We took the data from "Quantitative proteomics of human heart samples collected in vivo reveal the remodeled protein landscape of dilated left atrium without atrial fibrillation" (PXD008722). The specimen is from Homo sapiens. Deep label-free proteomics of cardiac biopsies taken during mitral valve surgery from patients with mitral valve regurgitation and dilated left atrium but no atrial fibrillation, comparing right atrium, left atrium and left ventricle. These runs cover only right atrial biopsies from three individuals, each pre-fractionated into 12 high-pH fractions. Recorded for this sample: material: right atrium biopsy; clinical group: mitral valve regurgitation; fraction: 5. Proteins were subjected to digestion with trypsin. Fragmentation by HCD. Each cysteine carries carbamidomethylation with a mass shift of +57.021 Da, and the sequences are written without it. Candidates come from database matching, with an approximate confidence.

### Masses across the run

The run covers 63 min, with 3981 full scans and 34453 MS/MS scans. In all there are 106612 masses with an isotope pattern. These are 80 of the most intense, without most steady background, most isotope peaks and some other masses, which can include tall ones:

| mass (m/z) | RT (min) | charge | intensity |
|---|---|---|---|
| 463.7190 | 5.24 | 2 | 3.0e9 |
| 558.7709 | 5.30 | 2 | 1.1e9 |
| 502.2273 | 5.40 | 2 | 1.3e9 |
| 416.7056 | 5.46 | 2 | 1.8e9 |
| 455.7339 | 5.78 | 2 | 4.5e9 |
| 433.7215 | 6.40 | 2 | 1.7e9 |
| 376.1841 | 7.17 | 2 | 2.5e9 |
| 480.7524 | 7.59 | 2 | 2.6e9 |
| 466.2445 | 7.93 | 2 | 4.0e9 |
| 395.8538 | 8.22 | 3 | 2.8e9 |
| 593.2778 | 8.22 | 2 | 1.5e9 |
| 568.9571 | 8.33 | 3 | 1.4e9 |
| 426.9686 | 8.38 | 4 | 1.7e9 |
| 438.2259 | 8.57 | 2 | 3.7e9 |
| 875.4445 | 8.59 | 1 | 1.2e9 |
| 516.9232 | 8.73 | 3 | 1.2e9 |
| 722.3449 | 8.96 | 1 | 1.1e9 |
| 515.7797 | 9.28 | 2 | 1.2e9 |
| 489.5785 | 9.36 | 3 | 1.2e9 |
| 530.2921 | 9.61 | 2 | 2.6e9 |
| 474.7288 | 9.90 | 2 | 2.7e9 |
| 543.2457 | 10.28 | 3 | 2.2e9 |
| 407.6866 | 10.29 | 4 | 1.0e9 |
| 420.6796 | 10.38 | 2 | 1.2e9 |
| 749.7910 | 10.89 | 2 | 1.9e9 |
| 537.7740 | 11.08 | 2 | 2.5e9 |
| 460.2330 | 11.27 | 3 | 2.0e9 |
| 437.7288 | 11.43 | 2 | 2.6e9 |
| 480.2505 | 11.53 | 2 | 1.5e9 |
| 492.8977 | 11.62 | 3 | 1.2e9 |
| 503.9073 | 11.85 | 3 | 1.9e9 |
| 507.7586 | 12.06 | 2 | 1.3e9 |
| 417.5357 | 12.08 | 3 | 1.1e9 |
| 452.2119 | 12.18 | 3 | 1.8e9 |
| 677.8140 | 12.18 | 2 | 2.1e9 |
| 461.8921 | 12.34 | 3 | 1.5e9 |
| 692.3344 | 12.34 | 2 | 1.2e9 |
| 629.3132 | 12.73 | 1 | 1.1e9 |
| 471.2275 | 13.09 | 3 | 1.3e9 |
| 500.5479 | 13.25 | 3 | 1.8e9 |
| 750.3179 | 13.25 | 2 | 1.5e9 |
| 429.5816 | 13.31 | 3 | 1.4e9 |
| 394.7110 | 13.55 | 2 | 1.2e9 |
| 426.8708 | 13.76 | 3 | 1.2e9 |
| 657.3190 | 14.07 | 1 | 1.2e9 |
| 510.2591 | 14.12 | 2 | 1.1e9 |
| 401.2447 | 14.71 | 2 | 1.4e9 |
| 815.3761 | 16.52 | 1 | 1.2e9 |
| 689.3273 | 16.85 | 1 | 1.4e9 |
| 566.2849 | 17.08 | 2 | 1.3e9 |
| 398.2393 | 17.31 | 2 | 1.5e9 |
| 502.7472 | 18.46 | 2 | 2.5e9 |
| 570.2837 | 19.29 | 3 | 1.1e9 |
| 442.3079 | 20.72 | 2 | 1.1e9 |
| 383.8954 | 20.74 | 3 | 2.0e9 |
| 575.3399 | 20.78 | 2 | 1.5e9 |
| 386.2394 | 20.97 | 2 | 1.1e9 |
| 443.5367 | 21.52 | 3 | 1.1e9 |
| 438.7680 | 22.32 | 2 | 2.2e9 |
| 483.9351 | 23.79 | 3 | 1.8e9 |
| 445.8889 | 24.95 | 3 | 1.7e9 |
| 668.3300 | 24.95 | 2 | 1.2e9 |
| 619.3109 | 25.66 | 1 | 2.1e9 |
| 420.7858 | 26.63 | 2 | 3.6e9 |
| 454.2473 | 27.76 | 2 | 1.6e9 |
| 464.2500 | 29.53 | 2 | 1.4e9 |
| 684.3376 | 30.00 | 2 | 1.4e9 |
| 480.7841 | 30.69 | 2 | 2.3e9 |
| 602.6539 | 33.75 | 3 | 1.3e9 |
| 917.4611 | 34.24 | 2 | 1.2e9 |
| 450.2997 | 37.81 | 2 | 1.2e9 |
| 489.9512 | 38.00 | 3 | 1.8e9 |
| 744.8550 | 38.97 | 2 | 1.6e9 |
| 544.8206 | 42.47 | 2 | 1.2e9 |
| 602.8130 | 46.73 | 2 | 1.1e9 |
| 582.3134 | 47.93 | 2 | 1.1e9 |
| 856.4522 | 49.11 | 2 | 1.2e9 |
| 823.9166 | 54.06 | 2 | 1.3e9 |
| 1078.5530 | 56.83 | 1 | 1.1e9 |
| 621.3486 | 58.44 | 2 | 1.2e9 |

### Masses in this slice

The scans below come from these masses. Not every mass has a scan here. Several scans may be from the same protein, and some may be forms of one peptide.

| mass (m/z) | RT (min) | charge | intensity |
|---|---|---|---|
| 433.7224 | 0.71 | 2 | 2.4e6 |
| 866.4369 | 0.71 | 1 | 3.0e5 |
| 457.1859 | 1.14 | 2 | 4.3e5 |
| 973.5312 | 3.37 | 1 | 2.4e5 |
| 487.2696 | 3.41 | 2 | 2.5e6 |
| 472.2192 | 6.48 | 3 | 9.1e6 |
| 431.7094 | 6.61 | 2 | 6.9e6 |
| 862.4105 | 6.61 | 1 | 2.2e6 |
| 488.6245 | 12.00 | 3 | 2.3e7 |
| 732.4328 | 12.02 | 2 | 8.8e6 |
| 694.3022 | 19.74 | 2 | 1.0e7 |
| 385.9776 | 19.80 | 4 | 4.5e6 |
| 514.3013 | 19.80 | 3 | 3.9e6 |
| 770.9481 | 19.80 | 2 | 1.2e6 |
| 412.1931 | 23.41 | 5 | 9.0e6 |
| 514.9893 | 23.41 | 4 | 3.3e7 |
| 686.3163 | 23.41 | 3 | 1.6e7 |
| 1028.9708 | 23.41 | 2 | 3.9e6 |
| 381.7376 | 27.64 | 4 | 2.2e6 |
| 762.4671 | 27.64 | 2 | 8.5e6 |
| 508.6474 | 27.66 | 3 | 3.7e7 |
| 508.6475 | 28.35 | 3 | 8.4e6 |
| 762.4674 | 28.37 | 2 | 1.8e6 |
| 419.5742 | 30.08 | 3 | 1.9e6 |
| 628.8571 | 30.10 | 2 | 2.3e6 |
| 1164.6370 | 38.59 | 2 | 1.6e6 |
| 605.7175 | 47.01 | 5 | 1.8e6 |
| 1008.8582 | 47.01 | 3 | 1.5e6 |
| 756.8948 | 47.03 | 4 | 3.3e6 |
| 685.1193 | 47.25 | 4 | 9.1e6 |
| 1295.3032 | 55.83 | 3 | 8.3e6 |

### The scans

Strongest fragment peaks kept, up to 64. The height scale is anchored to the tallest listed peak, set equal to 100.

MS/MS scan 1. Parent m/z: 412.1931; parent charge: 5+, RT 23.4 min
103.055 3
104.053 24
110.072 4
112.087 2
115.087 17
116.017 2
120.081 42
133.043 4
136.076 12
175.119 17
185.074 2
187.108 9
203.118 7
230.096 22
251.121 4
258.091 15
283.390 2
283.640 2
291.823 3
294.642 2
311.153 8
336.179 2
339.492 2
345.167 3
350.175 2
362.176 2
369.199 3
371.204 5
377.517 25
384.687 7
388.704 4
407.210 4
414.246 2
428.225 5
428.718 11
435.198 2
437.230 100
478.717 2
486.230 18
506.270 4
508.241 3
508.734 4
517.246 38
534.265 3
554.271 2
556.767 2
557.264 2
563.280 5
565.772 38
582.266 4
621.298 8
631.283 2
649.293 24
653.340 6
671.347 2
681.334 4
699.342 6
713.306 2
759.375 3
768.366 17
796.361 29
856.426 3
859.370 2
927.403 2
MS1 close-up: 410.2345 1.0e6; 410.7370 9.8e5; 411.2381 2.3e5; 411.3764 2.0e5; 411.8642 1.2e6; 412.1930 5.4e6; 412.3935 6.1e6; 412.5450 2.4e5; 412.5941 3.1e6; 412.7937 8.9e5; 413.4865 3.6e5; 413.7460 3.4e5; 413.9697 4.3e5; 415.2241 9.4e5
Peak identities: 175.119: y1, 369.199: y3, 563.280: y5, 388.704: y7²⁺, 437.230: y8²⁺, 291.823: y8³⁺, 517.246: y9²⁺, 345.167: y9³⁺, 565.772: y10²⁺, 377.517: y10³⁺, 371.204: b3, 486.230: b4, 649.293: b5, 796.361: b6, 927.403: b7, 759.375: y7-NH3, 856.426: y8-NH3, 428.718: y8-NH3²⁺, 508.734: y9-NH3²⁺, 557.264: y10-NH3²⁺, 187.108: a2, 621.298: a5, 768.366: a6, 230.096: internal PC-CO, 258.091: internal PC, 435.198: internal RDY, 534.265: internal VRDY, 582.266: internal RDYF, 104.053: M immonium, 110.072: H immonium, 112.087: R-NH3 immonium, 120.081: F immonium, 133.043: C(cam) immonium, 136.076: Y immonium
Best match: DVRDYFMPCPGRGHGHR
Estimated confidence: 0.99
Protein: Hemopexin (HPX, P02790)

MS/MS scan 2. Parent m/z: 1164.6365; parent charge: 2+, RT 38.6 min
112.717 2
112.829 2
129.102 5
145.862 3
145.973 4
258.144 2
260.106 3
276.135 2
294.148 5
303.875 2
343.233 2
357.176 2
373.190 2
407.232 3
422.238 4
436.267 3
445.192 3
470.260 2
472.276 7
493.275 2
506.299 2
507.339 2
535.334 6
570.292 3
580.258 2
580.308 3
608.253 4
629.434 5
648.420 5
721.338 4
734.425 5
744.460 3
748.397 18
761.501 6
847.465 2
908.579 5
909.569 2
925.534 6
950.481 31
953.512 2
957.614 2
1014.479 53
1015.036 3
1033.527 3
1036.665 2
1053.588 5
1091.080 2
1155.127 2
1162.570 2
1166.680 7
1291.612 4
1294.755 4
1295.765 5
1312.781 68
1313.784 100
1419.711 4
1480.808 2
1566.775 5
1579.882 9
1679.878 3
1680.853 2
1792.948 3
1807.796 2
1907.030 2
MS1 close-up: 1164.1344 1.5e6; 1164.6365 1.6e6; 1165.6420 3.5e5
Peak identities: 422.238: y3, 493.275: y4, 580.308: y5, 748.397: y7, 847.465: y8, 1033.527: y10, 1162.570: y11, 1291.612: y12, 1419.711: y13, 1566.775: y14, 1792.948: y16, 1015.036: y18²⁺, 436.267: b4, 535.334: b5, 648.420: b6, 761.501: b7, 908.579: b8, 1036.665: b9, 1294.755: b11, 1480.808: b13, 1579.882: b14, 953.512: b18²⁺, 1091.080: b20²⁺, 129.102: y1-H2O, 258.144: y2-NH3, 507.339: a5, 1155.127: precursor-H2O²⁺, 1295.765: b11 iso1
Best match: GKLHVLLFKEEGEVPASAFQK picked at isotope +1
Estimated confidence: 0.90
Protein: Caveolae-associated protein 3 (CAVIN3, Q969G5)

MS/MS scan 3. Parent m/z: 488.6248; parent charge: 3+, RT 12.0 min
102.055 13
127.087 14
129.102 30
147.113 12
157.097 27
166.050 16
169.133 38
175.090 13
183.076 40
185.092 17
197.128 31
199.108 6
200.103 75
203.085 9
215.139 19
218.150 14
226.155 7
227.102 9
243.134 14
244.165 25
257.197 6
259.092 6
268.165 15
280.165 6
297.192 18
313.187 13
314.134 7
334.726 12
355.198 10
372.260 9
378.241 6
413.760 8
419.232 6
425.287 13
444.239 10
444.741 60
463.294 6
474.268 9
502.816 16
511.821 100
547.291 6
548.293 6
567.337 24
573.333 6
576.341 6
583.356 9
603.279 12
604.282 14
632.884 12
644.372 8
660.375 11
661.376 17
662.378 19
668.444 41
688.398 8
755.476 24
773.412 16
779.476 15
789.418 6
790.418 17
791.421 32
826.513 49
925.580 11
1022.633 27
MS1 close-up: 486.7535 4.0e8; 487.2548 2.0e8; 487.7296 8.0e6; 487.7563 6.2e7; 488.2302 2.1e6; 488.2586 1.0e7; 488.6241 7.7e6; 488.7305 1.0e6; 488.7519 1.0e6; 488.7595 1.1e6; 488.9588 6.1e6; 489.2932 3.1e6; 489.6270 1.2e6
Peak identities: 147.113: y1, 244.165: y2, 372.260: y3, 668.444: y6, 334.726: y6²⁺, 755.476: y7, 378.241: y7²⁺, 826.513: y8, 413.760: y8²⁺, 925.580: y9, 463.294: y9²⁺, 1022.633: y10, 511.821: y10²⁺, 576.341: y11²⁺, 632.884: y12²⁺, 200.103: b2, 313.187: b3, 129.102: y1-H2O, 226.155: y2-H2O, 502.816: y10-H2O²⁺, 567.337: y11-H2O²⁺, 688.398: y13-NH3²⁺, 183.076: b2-NH3, 157.097: internal SP-CO, 169.133: internal PV-CO, 185.092: internal SP, 197.128: internal PV, 199.108: internal EP-CO, 215.139: internal LE-CO, 227.102: internal EP, 243.134: internal LE, 257.197: internal KK, 268.165: internal PVA, 297.192: internal PAK, 355.198: internal PVAS, 425.287: internal PAKK, 102.055: E immonium
Best match: AQLEPVASPAKKPK
Estimated confidence: 0.99
Protein: Plectin (PLEC, Q15149)

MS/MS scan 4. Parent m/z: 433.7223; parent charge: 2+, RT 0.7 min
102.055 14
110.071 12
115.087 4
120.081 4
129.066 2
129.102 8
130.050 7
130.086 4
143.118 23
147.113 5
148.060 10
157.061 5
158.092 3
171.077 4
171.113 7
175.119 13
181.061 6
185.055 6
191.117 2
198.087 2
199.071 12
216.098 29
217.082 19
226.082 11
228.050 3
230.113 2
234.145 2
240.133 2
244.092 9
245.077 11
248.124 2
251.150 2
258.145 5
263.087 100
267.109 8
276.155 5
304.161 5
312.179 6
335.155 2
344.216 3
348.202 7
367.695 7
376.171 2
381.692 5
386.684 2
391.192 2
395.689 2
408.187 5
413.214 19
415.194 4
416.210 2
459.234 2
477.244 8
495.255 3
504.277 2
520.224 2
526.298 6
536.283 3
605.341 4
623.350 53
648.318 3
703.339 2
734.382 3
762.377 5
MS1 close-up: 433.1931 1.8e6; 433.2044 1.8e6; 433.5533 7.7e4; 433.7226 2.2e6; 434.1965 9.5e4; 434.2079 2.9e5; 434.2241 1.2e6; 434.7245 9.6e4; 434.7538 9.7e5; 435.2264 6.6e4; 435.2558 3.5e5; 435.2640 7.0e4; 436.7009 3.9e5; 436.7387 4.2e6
Peak identities: 147.113: y1, 276.155: y2, 413.214: y3, 526.298: y4, 623.350: y5, 312.179: y5²⁺, 244.092: b2, 129.102: y1-H2O, 130.086: y1-NH3, 258.145: y2-H2O, 605.341: y5-H2O, 734.382: y6-H2O, 367.695: y6-H2O²⁺, 226.082: b2-H2O, 216.098: a2, 348.202: internal PLH, 477.244: internal EPLH, 102.055: E immonium, 110.071: H immonium
Best match: NEPLHEK
Estimated confidence: 0.99
Protein: Leiomodin-1 (LMOD1, P29536)

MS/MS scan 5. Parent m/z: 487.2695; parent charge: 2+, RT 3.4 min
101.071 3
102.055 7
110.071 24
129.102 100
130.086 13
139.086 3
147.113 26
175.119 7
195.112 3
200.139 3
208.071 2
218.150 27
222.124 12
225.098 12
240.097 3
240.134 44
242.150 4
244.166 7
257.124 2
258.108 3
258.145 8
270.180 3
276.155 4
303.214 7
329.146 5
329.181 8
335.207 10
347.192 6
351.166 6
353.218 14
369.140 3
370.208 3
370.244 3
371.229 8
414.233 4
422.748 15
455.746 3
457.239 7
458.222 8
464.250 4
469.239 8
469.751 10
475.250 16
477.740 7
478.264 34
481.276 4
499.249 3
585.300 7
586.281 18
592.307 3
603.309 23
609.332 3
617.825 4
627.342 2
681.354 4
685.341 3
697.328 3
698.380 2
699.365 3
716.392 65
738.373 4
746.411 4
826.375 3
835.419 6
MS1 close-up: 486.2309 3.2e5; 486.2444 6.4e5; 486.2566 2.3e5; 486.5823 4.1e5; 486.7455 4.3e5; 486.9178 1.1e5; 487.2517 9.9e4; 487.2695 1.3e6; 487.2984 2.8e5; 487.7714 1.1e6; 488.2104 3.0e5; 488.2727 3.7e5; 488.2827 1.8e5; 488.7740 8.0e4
Peak identities: 147.113: y1, 218.150: y2, 347.192: y3, 475.250: y4, 603.309: y5, 716.392: y6, 422.748: y7²⁺, 258.145: b2, 371.229: b3, 627.342: b5, 129.102: y1-H2O, 130.086: y1-NH3, 200.139: y2-H2O, 329.181: y3-H2O, 457.239: y4-H2O, 458.222: y4-NH3, 585.300: y5-H2O, 586.281: y5-NH3, 698.380: y6-H2O, 699.365: y6-NH3, 414.233: y7-NH3²⁺, 240.134: b2-H2O, 353.218: b3-H2O, 481.276: b4-H2O, 609.332: b5-H2O, 738.373: b6-H2O, 102.055: a1, 478.264: precursor-H2O²⁺, 240.097: internal QE-H2O, 242.150: internal LQ, 257.124: internal QQ, 258.108: internal QE, 329.146: internal QEA, 370.208: internal LQQ, 370.244: internal KLQ, 499.249: internal LQQE, 101.071: Q immonium
Best match: EKLQQEAK
Estimated confidence: 0.99
Protein: Plectin (PLEC, Q15149)

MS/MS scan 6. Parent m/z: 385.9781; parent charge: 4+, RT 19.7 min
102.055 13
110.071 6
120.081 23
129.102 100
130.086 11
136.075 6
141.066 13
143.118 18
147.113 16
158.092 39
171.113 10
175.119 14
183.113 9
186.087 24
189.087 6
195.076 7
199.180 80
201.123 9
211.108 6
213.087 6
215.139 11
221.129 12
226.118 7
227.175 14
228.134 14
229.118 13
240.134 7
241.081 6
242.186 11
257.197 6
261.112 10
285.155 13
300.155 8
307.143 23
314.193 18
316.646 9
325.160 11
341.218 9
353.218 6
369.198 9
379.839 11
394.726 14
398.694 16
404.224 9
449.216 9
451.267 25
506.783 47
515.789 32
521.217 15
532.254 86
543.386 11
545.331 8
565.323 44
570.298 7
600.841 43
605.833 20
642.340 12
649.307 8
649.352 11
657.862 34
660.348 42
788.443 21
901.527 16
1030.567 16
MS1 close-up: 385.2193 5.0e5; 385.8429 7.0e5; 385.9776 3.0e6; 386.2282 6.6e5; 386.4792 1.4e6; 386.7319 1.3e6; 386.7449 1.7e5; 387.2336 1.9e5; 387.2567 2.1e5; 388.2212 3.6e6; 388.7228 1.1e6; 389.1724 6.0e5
Peak identities: 147.113: y1, 307.143: y2, 532.254: y4, 660.348: y5, 788.443: y6, 394.726: y6²⁺, 901.527: y7, 451.267: y7²⁺, 1030.567: y8, 515.789: y8²⁺, 565.323: y9²⁺, 600.841: y10²⁺, 657.862: y11²⁺, 227.175: b2, 341.218: b3, 129.102: y1-H2O, 130.086: y1-NH3, 506.783: y8-H2O²⁺, 649.352: y11-NH3²⁺, 545.331: b10-NH3²⁺, 199.180: a2, 143.118: internal AV-CO, 158.092: internal NA-CO, 171.113: internal AV, 186.087: internal NA, 201.123: internal VE-CO, 211.108: internal VE-H2O, 226.118: internal PQ, 228.134: internal IN, 229.118: internal VE, 242.186: internal LK, 257.197: internal KK, 285.155: internal NAV, 300.155: internal AVE, 102.055: E immonium
Best match: LINAVELKKPQCK
Estimated confidence: 0.99
Protein: Methionine--tRNA ligase, cytoplasmic (MARS1, P56192)

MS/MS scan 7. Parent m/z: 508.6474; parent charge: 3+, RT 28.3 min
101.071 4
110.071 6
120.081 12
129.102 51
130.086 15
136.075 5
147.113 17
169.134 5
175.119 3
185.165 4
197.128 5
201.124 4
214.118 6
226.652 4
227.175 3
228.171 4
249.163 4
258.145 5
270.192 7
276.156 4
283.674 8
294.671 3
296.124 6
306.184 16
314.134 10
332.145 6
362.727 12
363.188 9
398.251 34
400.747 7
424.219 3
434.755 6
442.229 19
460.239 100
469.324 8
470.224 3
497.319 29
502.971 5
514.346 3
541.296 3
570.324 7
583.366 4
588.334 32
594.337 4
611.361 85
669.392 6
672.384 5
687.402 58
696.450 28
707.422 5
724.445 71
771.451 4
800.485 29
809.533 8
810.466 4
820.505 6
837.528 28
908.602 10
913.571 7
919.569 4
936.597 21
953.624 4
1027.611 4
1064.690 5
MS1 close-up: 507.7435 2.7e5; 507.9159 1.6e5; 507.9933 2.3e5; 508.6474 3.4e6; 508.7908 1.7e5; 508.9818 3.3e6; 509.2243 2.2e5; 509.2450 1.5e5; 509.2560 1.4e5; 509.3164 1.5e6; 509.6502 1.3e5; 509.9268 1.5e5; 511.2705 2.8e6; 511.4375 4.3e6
Peak identities: 147.113: y1, 276.156: y2, 363.188: y3, 460.239: y4, 588.334: y5, 294.671: y5²⁺, 687.402: y6, 800.485: y7, 400.747: y7²⁺, 913.571: y8, 1027.611: y9, 270.192: b2, 398.251: b3, 497.319: b4, 249.163: b4²⁺, 611.361: b5, 306.184: b5²⁺, 724.445: b6, 362.727: b6²⁺, 837.528: b7, 936.597: b8, 1064.690: b9, 129.102: y1-H2O, 130.086: y1-NH3, 258.145: y2-H2O, 442.229: y4-H2O, 570.324: y5-H2O, 669.392: y6-H2O, 594.337: b5-NH3, 707.422: b6-NH3, 820.505: b7-NH3, 919.569: b8-NH3, 469.324: a4, 583.366: a5, 696.450: a6, 809.533: a7, 908.602: a8, 502.971: precursor-NH3³⁺, 214.118: internal VN, 227.175: internal LL, 228.171: internal VK, 296.124: internal PSE-H2O, 314.134: internal PSE, 101.071: Q immonium
Best match: RLQVNLLVKPSEK
Estimated confidence: 0.99
Protein: Platelet glycoprotein 4 (CD36, P16671)

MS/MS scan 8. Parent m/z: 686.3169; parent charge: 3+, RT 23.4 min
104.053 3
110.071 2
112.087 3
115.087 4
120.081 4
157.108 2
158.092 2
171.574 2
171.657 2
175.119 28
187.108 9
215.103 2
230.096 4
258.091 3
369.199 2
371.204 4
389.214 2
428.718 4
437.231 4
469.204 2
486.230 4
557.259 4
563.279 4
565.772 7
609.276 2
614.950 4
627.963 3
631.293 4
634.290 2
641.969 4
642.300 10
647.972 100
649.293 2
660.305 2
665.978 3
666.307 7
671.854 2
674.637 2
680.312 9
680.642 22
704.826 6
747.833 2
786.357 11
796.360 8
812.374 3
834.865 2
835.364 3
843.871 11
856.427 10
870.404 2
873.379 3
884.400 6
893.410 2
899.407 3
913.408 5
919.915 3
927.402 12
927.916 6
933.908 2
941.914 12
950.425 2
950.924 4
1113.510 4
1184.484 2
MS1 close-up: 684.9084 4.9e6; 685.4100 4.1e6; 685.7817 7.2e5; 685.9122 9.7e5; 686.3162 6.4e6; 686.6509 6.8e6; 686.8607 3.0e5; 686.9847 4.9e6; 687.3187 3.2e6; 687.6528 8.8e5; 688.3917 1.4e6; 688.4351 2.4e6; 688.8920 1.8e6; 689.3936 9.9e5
Same neutral mass as scan 1, in a different charge state and at about the same time. The peaks in common include that scan's b5, b6, b7, y1, y3, y5, y8²⁺ and y10²⁺.
Peak identities: 175.119: y1, 369.199: y3, 563.279: y5, 437.231: y8²⁺, 565.772: y10²⁺, 631.293: y11²⁺, 704.826: y12²⁺, 786.357: y13²⁺, 843.871: y14²⁺, 614.950: y15³⁺, 647.972: y16³⁺, 215.103: b2, 371.204: b3, 486.230: b4, 649.293: b5, 796.360: b6, 927.402: b7, 1184.484: b9, 747.833: b12²⁺, 873.379: b15²⁺, 941.914: b16²⁺, 157.108: y1-H2O, 158.092: y1-NH3, 856.427: y8-NH3, 428.718: y8-NH3²⁺, 1113.510: y10-NH3, 557.259: y10-NH3²⁺, 834.865: y14-H2O²⁺, 835.364: y14-NH3²⁺, 913.408: y15-NH3²⁺, 469.204: b4-NH3, 187.108: a2, 899.407: a7, 680.312: precursor-H2O³⁺, 680.642: precursor-NH3³⁺, 230.096: internal PC-CO, 258.091: internal PC, 104.053: M immonium, 110.071: H immonium, 112.087: R-NH3 immonium, 120.081: F immonium
Best match: DVRDYFMPCPGRGHGHR
Estimated confidence: 0.99
Protein: Hemopexin (HPX, P02790)

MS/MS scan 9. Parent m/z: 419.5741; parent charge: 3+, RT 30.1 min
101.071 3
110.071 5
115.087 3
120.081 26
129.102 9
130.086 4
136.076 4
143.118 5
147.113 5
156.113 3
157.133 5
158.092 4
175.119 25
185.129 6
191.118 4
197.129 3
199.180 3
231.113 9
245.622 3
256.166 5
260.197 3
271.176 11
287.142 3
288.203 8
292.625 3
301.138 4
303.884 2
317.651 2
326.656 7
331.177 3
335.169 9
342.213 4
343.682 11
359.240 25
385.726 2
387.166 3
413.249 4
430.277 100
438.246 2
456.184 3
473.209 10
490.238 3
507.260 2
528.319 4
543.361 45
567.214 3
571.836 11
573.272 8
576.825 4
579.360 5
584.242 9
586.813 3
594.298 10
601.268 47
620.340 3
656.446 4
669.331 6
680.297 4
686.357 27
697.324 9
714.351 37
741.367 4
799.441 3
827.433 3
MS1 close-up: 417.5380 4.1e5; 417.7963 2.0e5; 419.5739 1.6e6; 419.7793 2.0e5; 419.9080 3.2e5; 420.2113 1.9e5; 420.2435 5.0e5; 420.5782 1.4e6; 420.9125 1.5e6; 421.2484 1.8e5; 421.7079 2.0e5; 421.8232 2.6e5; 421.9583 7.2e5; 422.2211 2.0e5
Peak identities: 175.119: y1, 288.203: y2, 359.240: y3, 430.277: y4, 543.361: y5, 656.446: y6, 528.319: y9²⁺, 571.836: y10²⁺, 473.209: b4, 601.268: b5, 301.138: b5²⁺, 714.351: b6, 827.433: b7, 158.092: y1-NH3, 271.176: y2-NH3, 342.213: y3-NH3, 413.249: y4-NH3, 456.184: b4-NH3, 584.242: b5-NH3, 292.625: b5-NH3²⁺, 697.324: b6-NH3, 573.272: a5, 686.357: a6, 799.441: a7, 157.133: internal LA-CO, 185.129: internal LA, 256.166: internal LAA, 101.071: Q immonium
Best match: NSRDQLLAAIR
Estimated confidence: 0.99
Protein: Leiomodin-1 (LMOD1, P29536)

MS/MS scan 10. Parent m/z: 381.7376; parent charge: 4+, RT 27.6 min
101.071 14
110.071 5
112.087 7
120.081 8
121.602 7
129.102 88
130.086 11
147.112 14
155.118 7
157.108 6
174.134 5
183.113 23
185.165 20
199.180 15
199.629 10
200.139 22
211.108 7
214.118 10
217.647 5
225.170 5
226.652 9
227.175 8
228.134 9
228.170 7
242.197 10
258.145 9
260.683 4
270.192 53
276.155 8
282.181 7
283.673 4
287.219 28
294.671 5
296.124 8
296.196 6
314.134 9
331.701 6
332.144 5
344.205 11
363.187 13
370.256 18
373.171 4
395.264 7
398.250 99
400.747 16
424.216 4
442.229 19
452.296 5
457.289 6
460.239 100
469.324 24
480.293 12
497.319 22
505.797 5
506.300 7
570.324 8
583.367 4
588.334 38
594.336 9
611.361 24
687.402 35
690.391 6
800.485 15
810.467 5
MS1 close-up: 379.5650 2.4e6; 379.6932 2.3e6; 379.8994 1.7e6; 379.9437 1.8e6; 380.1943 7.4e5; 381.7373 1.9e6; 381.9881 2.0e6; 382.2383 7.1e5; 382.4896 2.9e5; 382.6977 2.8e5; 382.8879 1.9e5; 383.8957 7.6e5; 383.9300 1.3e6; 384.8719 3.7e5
Same neutral mass as scan 7, at another charge. Shared peaks include that scan's y2, y3, y4, y5, y5²⁺, y6, y7 and y7²⁺.
Peak identities: 147.112: y1, 276.155: y2, 363.187: y3, 460.239: y4, 588.334: y5, 294.671: y5²⁺, 687.402: y6, 344.205: y6²⁺, 800.485: y7, 400.747: y7²⁺, 457.289: y8²⁺, 270.192: b2, 398.250: b3, 199.629: b3²⁺, 497.319: b4, 611.361: b5, 129.102: y1-H2O, 130.086: y1-NH3, 258.145: y2-H2O, 442.229: y4-H2O, 570.324: y5-H2O, 505.797: y9-NH3²⁺, 480.293: b4-NH3, 594.336: b5-NH3, 242.197: a2, 370.256: a3, 469.324: a4, 583.367: a5, 199.180: internal LL-CO, 200.139: internal QV-CO, 214.118: internal VN, 227.175: internal LL, 228.134: internal QV, 228.170: internal VK, 296.124: internal PSE-H2O, 314.134: internal PSE, 101.071: Q immonium, 112.087: R-NH3 immonium
Best match: RLQVNLLVKPSEK
Estimated confidence: 0.99
Protein: Platelet glycoprotein 4 (CD36, P16671)

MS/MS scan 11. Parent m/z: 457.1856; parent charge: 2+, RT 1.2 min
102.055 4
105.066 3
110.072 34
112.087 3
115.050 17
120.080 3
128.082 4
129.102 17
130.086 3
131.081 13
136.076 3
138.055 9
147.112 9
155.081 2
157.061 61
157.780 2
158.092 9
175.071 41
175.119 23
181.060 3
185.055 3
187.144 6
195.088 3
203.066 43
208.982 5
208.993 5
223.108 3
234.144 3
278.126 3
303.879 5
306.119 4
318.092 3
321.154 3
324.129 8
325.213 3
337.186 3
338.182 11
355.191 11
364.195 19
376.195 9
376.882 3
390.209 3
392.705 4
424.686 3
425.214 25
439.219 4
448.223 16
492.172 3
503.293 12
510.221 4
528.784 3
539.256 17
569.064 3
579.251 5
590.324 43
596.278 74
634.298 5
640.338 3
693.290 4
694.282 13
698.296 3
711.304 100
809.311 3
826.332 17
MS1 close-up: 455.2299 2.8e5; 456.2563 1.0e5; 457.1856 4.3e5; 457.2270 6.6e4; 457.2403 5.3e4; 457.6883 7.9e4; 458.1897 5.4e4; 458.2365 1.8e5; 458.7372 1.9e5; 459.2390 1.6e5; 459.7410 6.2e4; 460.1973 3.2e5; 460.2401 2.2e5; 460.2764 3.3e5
Peak identities: 175.119: y1, 338.182: y2, 425.214: y3, 539.256: y4, 596.278: y5, 711.304: y6, 826.332: y7, 203.066: b2, 318.092: b3, 158.092: y1-NH3, 321.154: y2-NH3, 579.251: y5-NH3, 693.290: y6-H2O, 694.282: y6-NH3, 809.311: y7-NH3, 185.055: b2-H2O, 175.071: a2, 112.087: R-NH3 immonium, 136.076: Y immonium
Best match: SN(deam)DGNSYR
Estimated confidence: 0.99
Protein: NADH dehydrogenase [ubiquinone] 1 alpha subcomplex subunit 10, mitochondrial (NDUFA10, O95299)

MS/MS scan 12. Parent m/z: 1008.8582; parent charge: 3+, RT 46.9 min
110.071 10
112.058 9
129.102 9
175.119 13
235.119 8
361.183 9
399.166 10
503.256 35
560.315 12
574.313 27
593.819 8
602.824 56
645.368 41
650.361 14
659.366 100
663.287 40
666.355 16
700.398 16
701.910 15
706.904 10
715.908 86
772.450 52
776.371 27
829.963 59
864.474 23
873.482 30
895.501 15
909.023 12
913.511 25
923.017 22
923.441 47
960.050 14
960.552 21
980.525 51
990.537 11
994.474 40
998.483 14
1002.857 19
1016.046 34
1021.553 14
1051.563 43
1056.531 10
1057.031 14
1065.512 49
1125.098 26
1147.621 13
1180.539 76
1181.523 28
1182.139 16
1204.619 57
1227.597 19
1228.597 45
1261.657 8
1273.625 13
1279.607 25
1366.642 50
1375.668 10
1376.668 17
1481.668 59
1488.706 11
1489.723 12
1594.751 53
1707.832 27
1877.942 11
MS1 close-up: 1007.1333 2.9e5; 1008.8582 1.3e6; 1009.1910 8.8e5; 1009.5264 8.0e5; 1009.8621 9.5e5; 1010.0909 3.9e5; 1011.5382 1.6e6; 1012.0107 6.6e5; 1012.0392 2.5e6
Peak identities: 175.119: y1, 503.256: y5, 663.287: y6, 776.371: y7, 923.441: y8, 994.474: y9, 1065.512: y10, 1180.539: y11, 1279.607: y12, 1366.642: y13, 1481.668: y14, 1594.751: y15, 1707.832: y16, 1877.942: y18, 1056.531: y20²⁺, 913.511: b8, 1147.621: b10, 574.313: b10²⁺, 602.824: b11²⁺, 659.366: b12²⁺, 715.908: b13²⁺, 772.450: b14²⁺, 829.963: b15²⁺, 873.482: b16²⁺, 923.017: b17²⁺, 980.525: b18²⁺, 1016.046: b19²⁺, 1051.563: b20²⁺, 1125.098: b21²⁺, 1261.657: b23²⁺, 895.501: b8-H2O, 593.819: b11-H2O²⁺, 650.361: b12-H2O²⁺, 706.904: b13-H2O²⁺, 864.474: b16-H2O²⁺, 1002.857: precursor-H2O³⁺, 235.119: internal PH, 110.071: H immonium, 1057.031: y20²⁺ iso1
Best match: RLEKEVGTPHGIILDSVDAAFICPGSSR
Estimated confidence: 0.99
Protein: Hemopexin (HPX, P02790)

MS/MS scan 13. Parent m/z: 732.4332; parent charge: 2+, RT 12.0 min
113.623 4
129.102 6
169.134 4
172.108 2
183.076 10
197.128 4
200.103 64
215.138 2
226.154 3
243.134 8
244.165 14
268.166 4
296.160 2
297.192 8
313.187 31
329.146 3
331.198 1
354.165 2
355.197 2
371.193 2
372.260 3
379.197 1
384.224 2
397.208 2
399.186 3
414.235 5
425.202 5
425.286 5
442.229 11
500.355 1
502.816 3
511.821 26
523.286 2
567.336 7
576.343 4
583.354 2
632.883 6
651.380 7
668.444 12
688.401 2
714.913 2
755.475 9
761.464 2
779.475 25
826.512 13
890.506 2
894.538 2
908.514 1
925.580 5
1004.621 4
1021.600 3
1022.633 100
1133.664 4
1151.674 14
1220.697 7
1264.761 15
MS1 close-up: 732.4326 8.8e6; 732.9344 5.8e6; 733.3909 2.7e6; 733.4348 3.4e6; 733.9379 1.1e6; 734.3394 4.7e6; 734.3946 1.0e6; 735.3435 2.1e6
Same neutral mass as scan 3, in a different charge state and at about the same time. Shared peaks include that scan's y6, y7, y8, y9, y10, y10²⁺, y11²⁺ and y12²⁺.
Peak identities: 244.165: y2, 372.260: y3, 500.355: y4, 668.444: y6, 755.475: y7, 826.512: y8, 925.580: y9, 1022.633: y10, 511.821: y10²⁺, 1151.674: y11, 576.343: y11²⁺, 1264.761: y12, 632.883: y12²⁺, 200.103: b2, 313.187: b3, 442.229: b4, 1220.697: b12, 129.102: y1-H2O, 226.154: y2-H2O, 1004.621: y10-H2O, 502.816: y10-H2O²⁺, 1133.664: y11-H2O, 567.336: y11-H2O²⁺, 688.401: y13-NH3²⁺, 183.076: b2-NH3, 296.160: b3-NH3, 425.202: b4-NH3, 172.108: a2, 414.235: a4, 169.134: internal PV-CO, 197.128: internal PV, 215.138: internal LE-CO, 243.134: internal LE, 268.166: internal PVA, 297.192: internal PAK, 355.197: internal PVAS, 371.193: internal QLE, 384.224: internal SPAK, 397.208: internal EPVA, 425.286: internal PAKK, 523.286: internal PVASPA
Best match: AQLEPVASPAKKPK
Estimated confidence: 0.99
Protein: Plectin (PLEC, Q15149)

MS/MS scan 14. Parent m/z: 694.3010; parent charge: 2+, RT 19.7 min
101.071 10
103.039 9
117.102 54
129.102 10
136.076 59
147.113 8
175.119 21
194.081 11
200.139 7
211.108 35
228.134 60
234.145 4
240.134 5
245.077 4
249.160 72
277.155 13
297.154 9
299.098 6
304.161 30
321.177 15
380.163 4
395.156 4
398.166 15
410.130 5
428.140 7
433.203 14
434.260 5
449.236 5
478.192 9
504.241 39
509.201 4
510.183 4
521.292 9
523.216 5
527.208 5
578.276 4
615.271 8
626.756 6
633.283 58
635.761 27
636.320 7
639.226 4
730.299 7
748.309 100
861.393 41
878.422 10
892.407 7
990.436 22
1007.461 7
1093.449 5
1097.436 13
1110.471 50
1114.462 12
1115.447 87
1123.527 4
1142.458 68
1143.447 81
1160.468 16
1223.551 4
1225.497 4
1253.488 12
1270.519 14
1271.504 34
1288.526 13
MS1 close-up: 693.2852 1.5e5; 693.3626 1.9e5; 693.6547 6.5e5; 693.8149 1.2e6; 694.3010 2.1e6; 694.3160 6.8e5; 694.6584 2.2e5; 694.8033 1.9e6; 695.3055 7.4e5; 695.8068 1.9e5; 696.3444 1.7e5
Peak identities: nothing assigned
Best match: no confident match

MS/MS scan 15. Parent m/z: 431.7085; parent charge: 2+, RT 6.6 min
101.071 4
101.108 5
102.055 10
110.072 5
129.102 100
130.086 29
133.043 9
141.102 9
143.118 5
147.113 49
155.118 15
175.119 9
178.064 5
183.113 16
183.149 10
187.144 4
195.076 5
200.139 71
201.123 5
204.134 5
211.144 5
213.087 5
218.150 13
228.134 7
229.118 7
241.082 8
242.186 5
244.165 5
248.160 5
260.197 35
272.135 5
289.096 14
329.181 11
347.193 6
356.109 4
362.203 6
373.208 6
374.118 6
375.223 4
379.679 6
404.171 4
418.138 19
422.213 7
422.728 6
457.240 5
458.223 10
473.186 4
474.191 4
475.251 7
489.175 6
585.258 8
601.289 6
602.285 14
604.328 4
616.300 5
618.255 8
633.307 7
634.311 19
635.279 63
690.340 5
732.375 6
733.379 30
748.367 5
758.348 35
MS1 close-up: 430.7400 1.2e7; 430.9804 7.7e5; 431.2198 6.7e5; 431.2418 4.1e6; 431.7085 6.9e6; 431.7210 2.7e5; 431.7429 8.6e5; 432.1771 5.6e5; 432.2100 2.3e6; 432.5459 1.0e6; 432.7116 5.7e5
Peak identities: 147.113: y1, 218.150: y2, 347.193: y3, 475.251: y4, 635.279: y5, 748.367: y6, 228.134: b2, 129.102: y1-H2O, 130.086: y1-NH3, 201.123: y2-NH3, 329.181: y3-H2O, 457.240: y4-H2O, 458.223: y4-NH3, 618.255: y5-NH3, 200.139: a2, 418.138: internal CQE, 489.175: internal CQEA, 101.071: Q immonium, 101.108: K immonium, 102.055: E immonium, 133.043: C(cam) immonium
Best match: NICQEAK
Estimated confidence: 0.99
Protein: Clustered mitochondria protein homolog (CLUH, O75153)

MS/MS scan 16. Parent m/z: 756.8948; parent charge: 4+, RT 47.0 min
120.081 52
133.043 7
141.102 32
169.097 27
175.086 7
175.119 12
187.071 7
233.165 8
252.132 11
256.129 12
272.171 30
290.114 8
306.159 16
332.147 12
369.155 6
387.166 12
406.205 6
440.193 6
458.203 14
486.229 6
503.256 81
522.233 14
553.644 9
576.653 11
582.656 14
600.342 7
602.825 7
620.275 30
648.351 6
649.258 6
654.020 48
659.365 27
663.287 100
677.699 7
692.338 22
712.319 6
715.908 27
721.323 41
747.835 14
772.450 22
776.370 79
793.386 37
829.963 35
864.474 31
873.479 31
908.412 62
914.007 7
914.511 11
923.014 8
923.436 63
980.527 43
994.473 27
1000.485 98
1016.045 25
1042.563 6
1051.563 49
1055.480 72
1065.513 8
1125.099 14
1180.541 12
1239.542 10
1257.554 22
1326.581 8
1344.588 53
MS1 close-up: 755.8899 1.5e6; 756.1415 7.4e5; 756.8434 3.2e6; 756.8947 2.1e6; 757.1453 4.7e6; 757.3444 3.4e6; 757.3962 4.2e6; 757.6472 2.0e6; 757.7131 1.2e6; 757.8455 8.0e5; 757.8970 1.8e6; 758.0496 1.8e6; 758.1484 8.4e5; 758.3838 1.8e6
Same neutral mass as scan 12, in a different charge state and at about the same time. Recurring here: scan 12's y1, y5, y6, y7, y8, y9, y10 and y11.
Peak identities: 175.119: y1, 406.205: y4, 503.256: y5, 252.132: y5²⁺, 663.287: y6, 332.147: y6²⁺, 776.370: y7, 923.436: y8, 994.473: y9, 1065.513: y10, 1180.541: y11, 602.825: b11²⁺, 659.365: b12²⁺, 715.908: b13²⁺, 772.450: b14²⁺, 829.963: b15²⁺, 553.644: b15³⁺, 873.479: b16²⁺, 582.656: b16³⁺, 923.014: b17²⁺, 980.527: b18²⁺, 654.020: b18³⁺, 1016.045: b19²⁺, 677.699: b19³⁺, 1051.563: b20²⁺, 1125.099: b21²⁺, 486.229: y5-NH3, 864.474: b16-H2O²⁺, 914.007: b17-H2O²⁺, 1042.563: b20-H2O²⁺, 187.071: internal DA, 256.129: internal GTP, 120.081: F immonium, 133.043: C(cam) immonium, 914.511: b17-H2O²⁺ iso1
Best match: RLEKEVGTPHGIILDSVDAAFICPGSSR
Estimated confidence: 0.99
Protein: Hemopexin (HPX, P02790)

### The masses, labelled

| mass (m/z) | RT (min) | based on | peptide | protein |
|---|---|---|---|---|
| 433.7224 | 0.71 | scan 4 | NEPLHEK | LMOD1 |
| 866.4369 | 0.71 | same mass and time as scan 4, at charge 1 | NEPLHEK | LMOD1 |
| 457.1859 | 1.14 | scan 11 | SN(deam)DGNSYR | NDUFA10 |
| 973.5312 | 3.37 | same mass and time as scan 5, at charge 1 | EKLQQEAK | PLEC |
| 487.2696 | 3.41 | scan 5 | EKLQQEAK | PLEC |
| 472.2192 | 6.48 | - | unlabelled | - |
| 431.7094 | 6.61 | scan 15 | NICQEAK | CLUH |
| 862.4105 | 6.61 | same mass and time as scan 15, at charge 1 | NICQEAK | CLUH |
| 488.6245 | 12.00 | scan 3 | AQLEPVASPAKKPK | PLEC |
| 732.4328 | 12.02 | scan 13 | AQLEPVASPAKKPK | PLEC |
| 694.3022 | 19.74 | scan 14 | unlabelled | - |
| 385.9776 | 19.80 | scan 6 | LINAVELKKPQCK | MARS1 |
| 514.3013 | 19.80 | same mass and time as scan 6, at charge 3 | LINAVELKKPQCK | MARS1 |
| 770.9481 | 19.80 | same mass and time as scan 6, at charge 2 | LINAVELKKPQCK | MARS1 |
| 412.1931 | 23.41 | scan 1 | DVRDYFMPCPGRGHGHR | HPX |
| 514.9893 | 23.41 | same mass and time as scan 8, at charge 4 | DVRDYFMPCPGRGHGHR | HPX |
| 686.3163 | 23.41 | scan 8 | DVRDYFMPCPGRGHGHR | HPX |
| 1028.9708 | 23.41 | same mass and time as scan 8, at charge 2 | DVRDYFMPCPGRGHGHR | HPX |
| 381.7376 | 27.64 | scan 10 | RLQVNLLVKPSEK | CD36 |
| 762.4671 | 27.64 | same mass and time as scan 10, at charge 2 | RLQVNLLVKPSEK | CD36 |
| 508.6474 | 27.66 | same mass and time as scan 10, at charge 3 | RLQVNLLVKPSEK | CD36 |
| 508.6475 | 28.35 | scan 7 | RLQVNLLVKPSEK | CD36 |
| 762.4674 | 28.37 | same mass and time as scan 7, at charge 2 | RLQVNLLVKPSEK | CD36 |
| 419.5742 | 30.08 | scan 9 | NSRDQLLAAIR | LMOD1 |
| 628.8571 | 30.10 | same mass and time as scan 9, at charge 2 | NSRDQLLAAIR | LMOD1 |
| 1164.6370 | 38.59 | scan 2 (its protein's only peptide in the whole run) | GKLHVLLFKEEGEVPASAFQK picked at isotope +1 | CAVIN3 (rests on one peptide) |
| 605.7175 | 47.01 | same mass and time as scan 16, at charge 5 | RLEKEVGTPHGIILDSVDAAFICPGSSR | HPX |
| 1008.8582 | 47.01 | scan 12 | RLEKEVGTPHGIILDSVDAAFICPGSSR | HPX |
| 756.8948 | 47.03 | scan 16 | RLEKEVGTPHGIILDSVDAAFICPGSSR | HPX |
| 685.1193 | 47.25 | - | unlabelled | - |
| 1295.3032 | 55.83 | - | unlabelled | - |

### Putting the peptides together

- Scans 1, 8, 12 and 16: 2 peptides of Hemopexin (HPX, P02790). These scans cover residues 223-239 and 344-371 of its 462 residues.
- Scans 3, 5 and 13: 2 peptides of Plectin (PLEC, Q15149). These scans cover residues 1428-1441 and 2597-2604 of its 4684 residues.
- Scans 4 and 9: 2 peptides of Leiomodin-1 (LMOD1, P29536). These scans cover residues 274-280 and 573-583 of its 600 residues.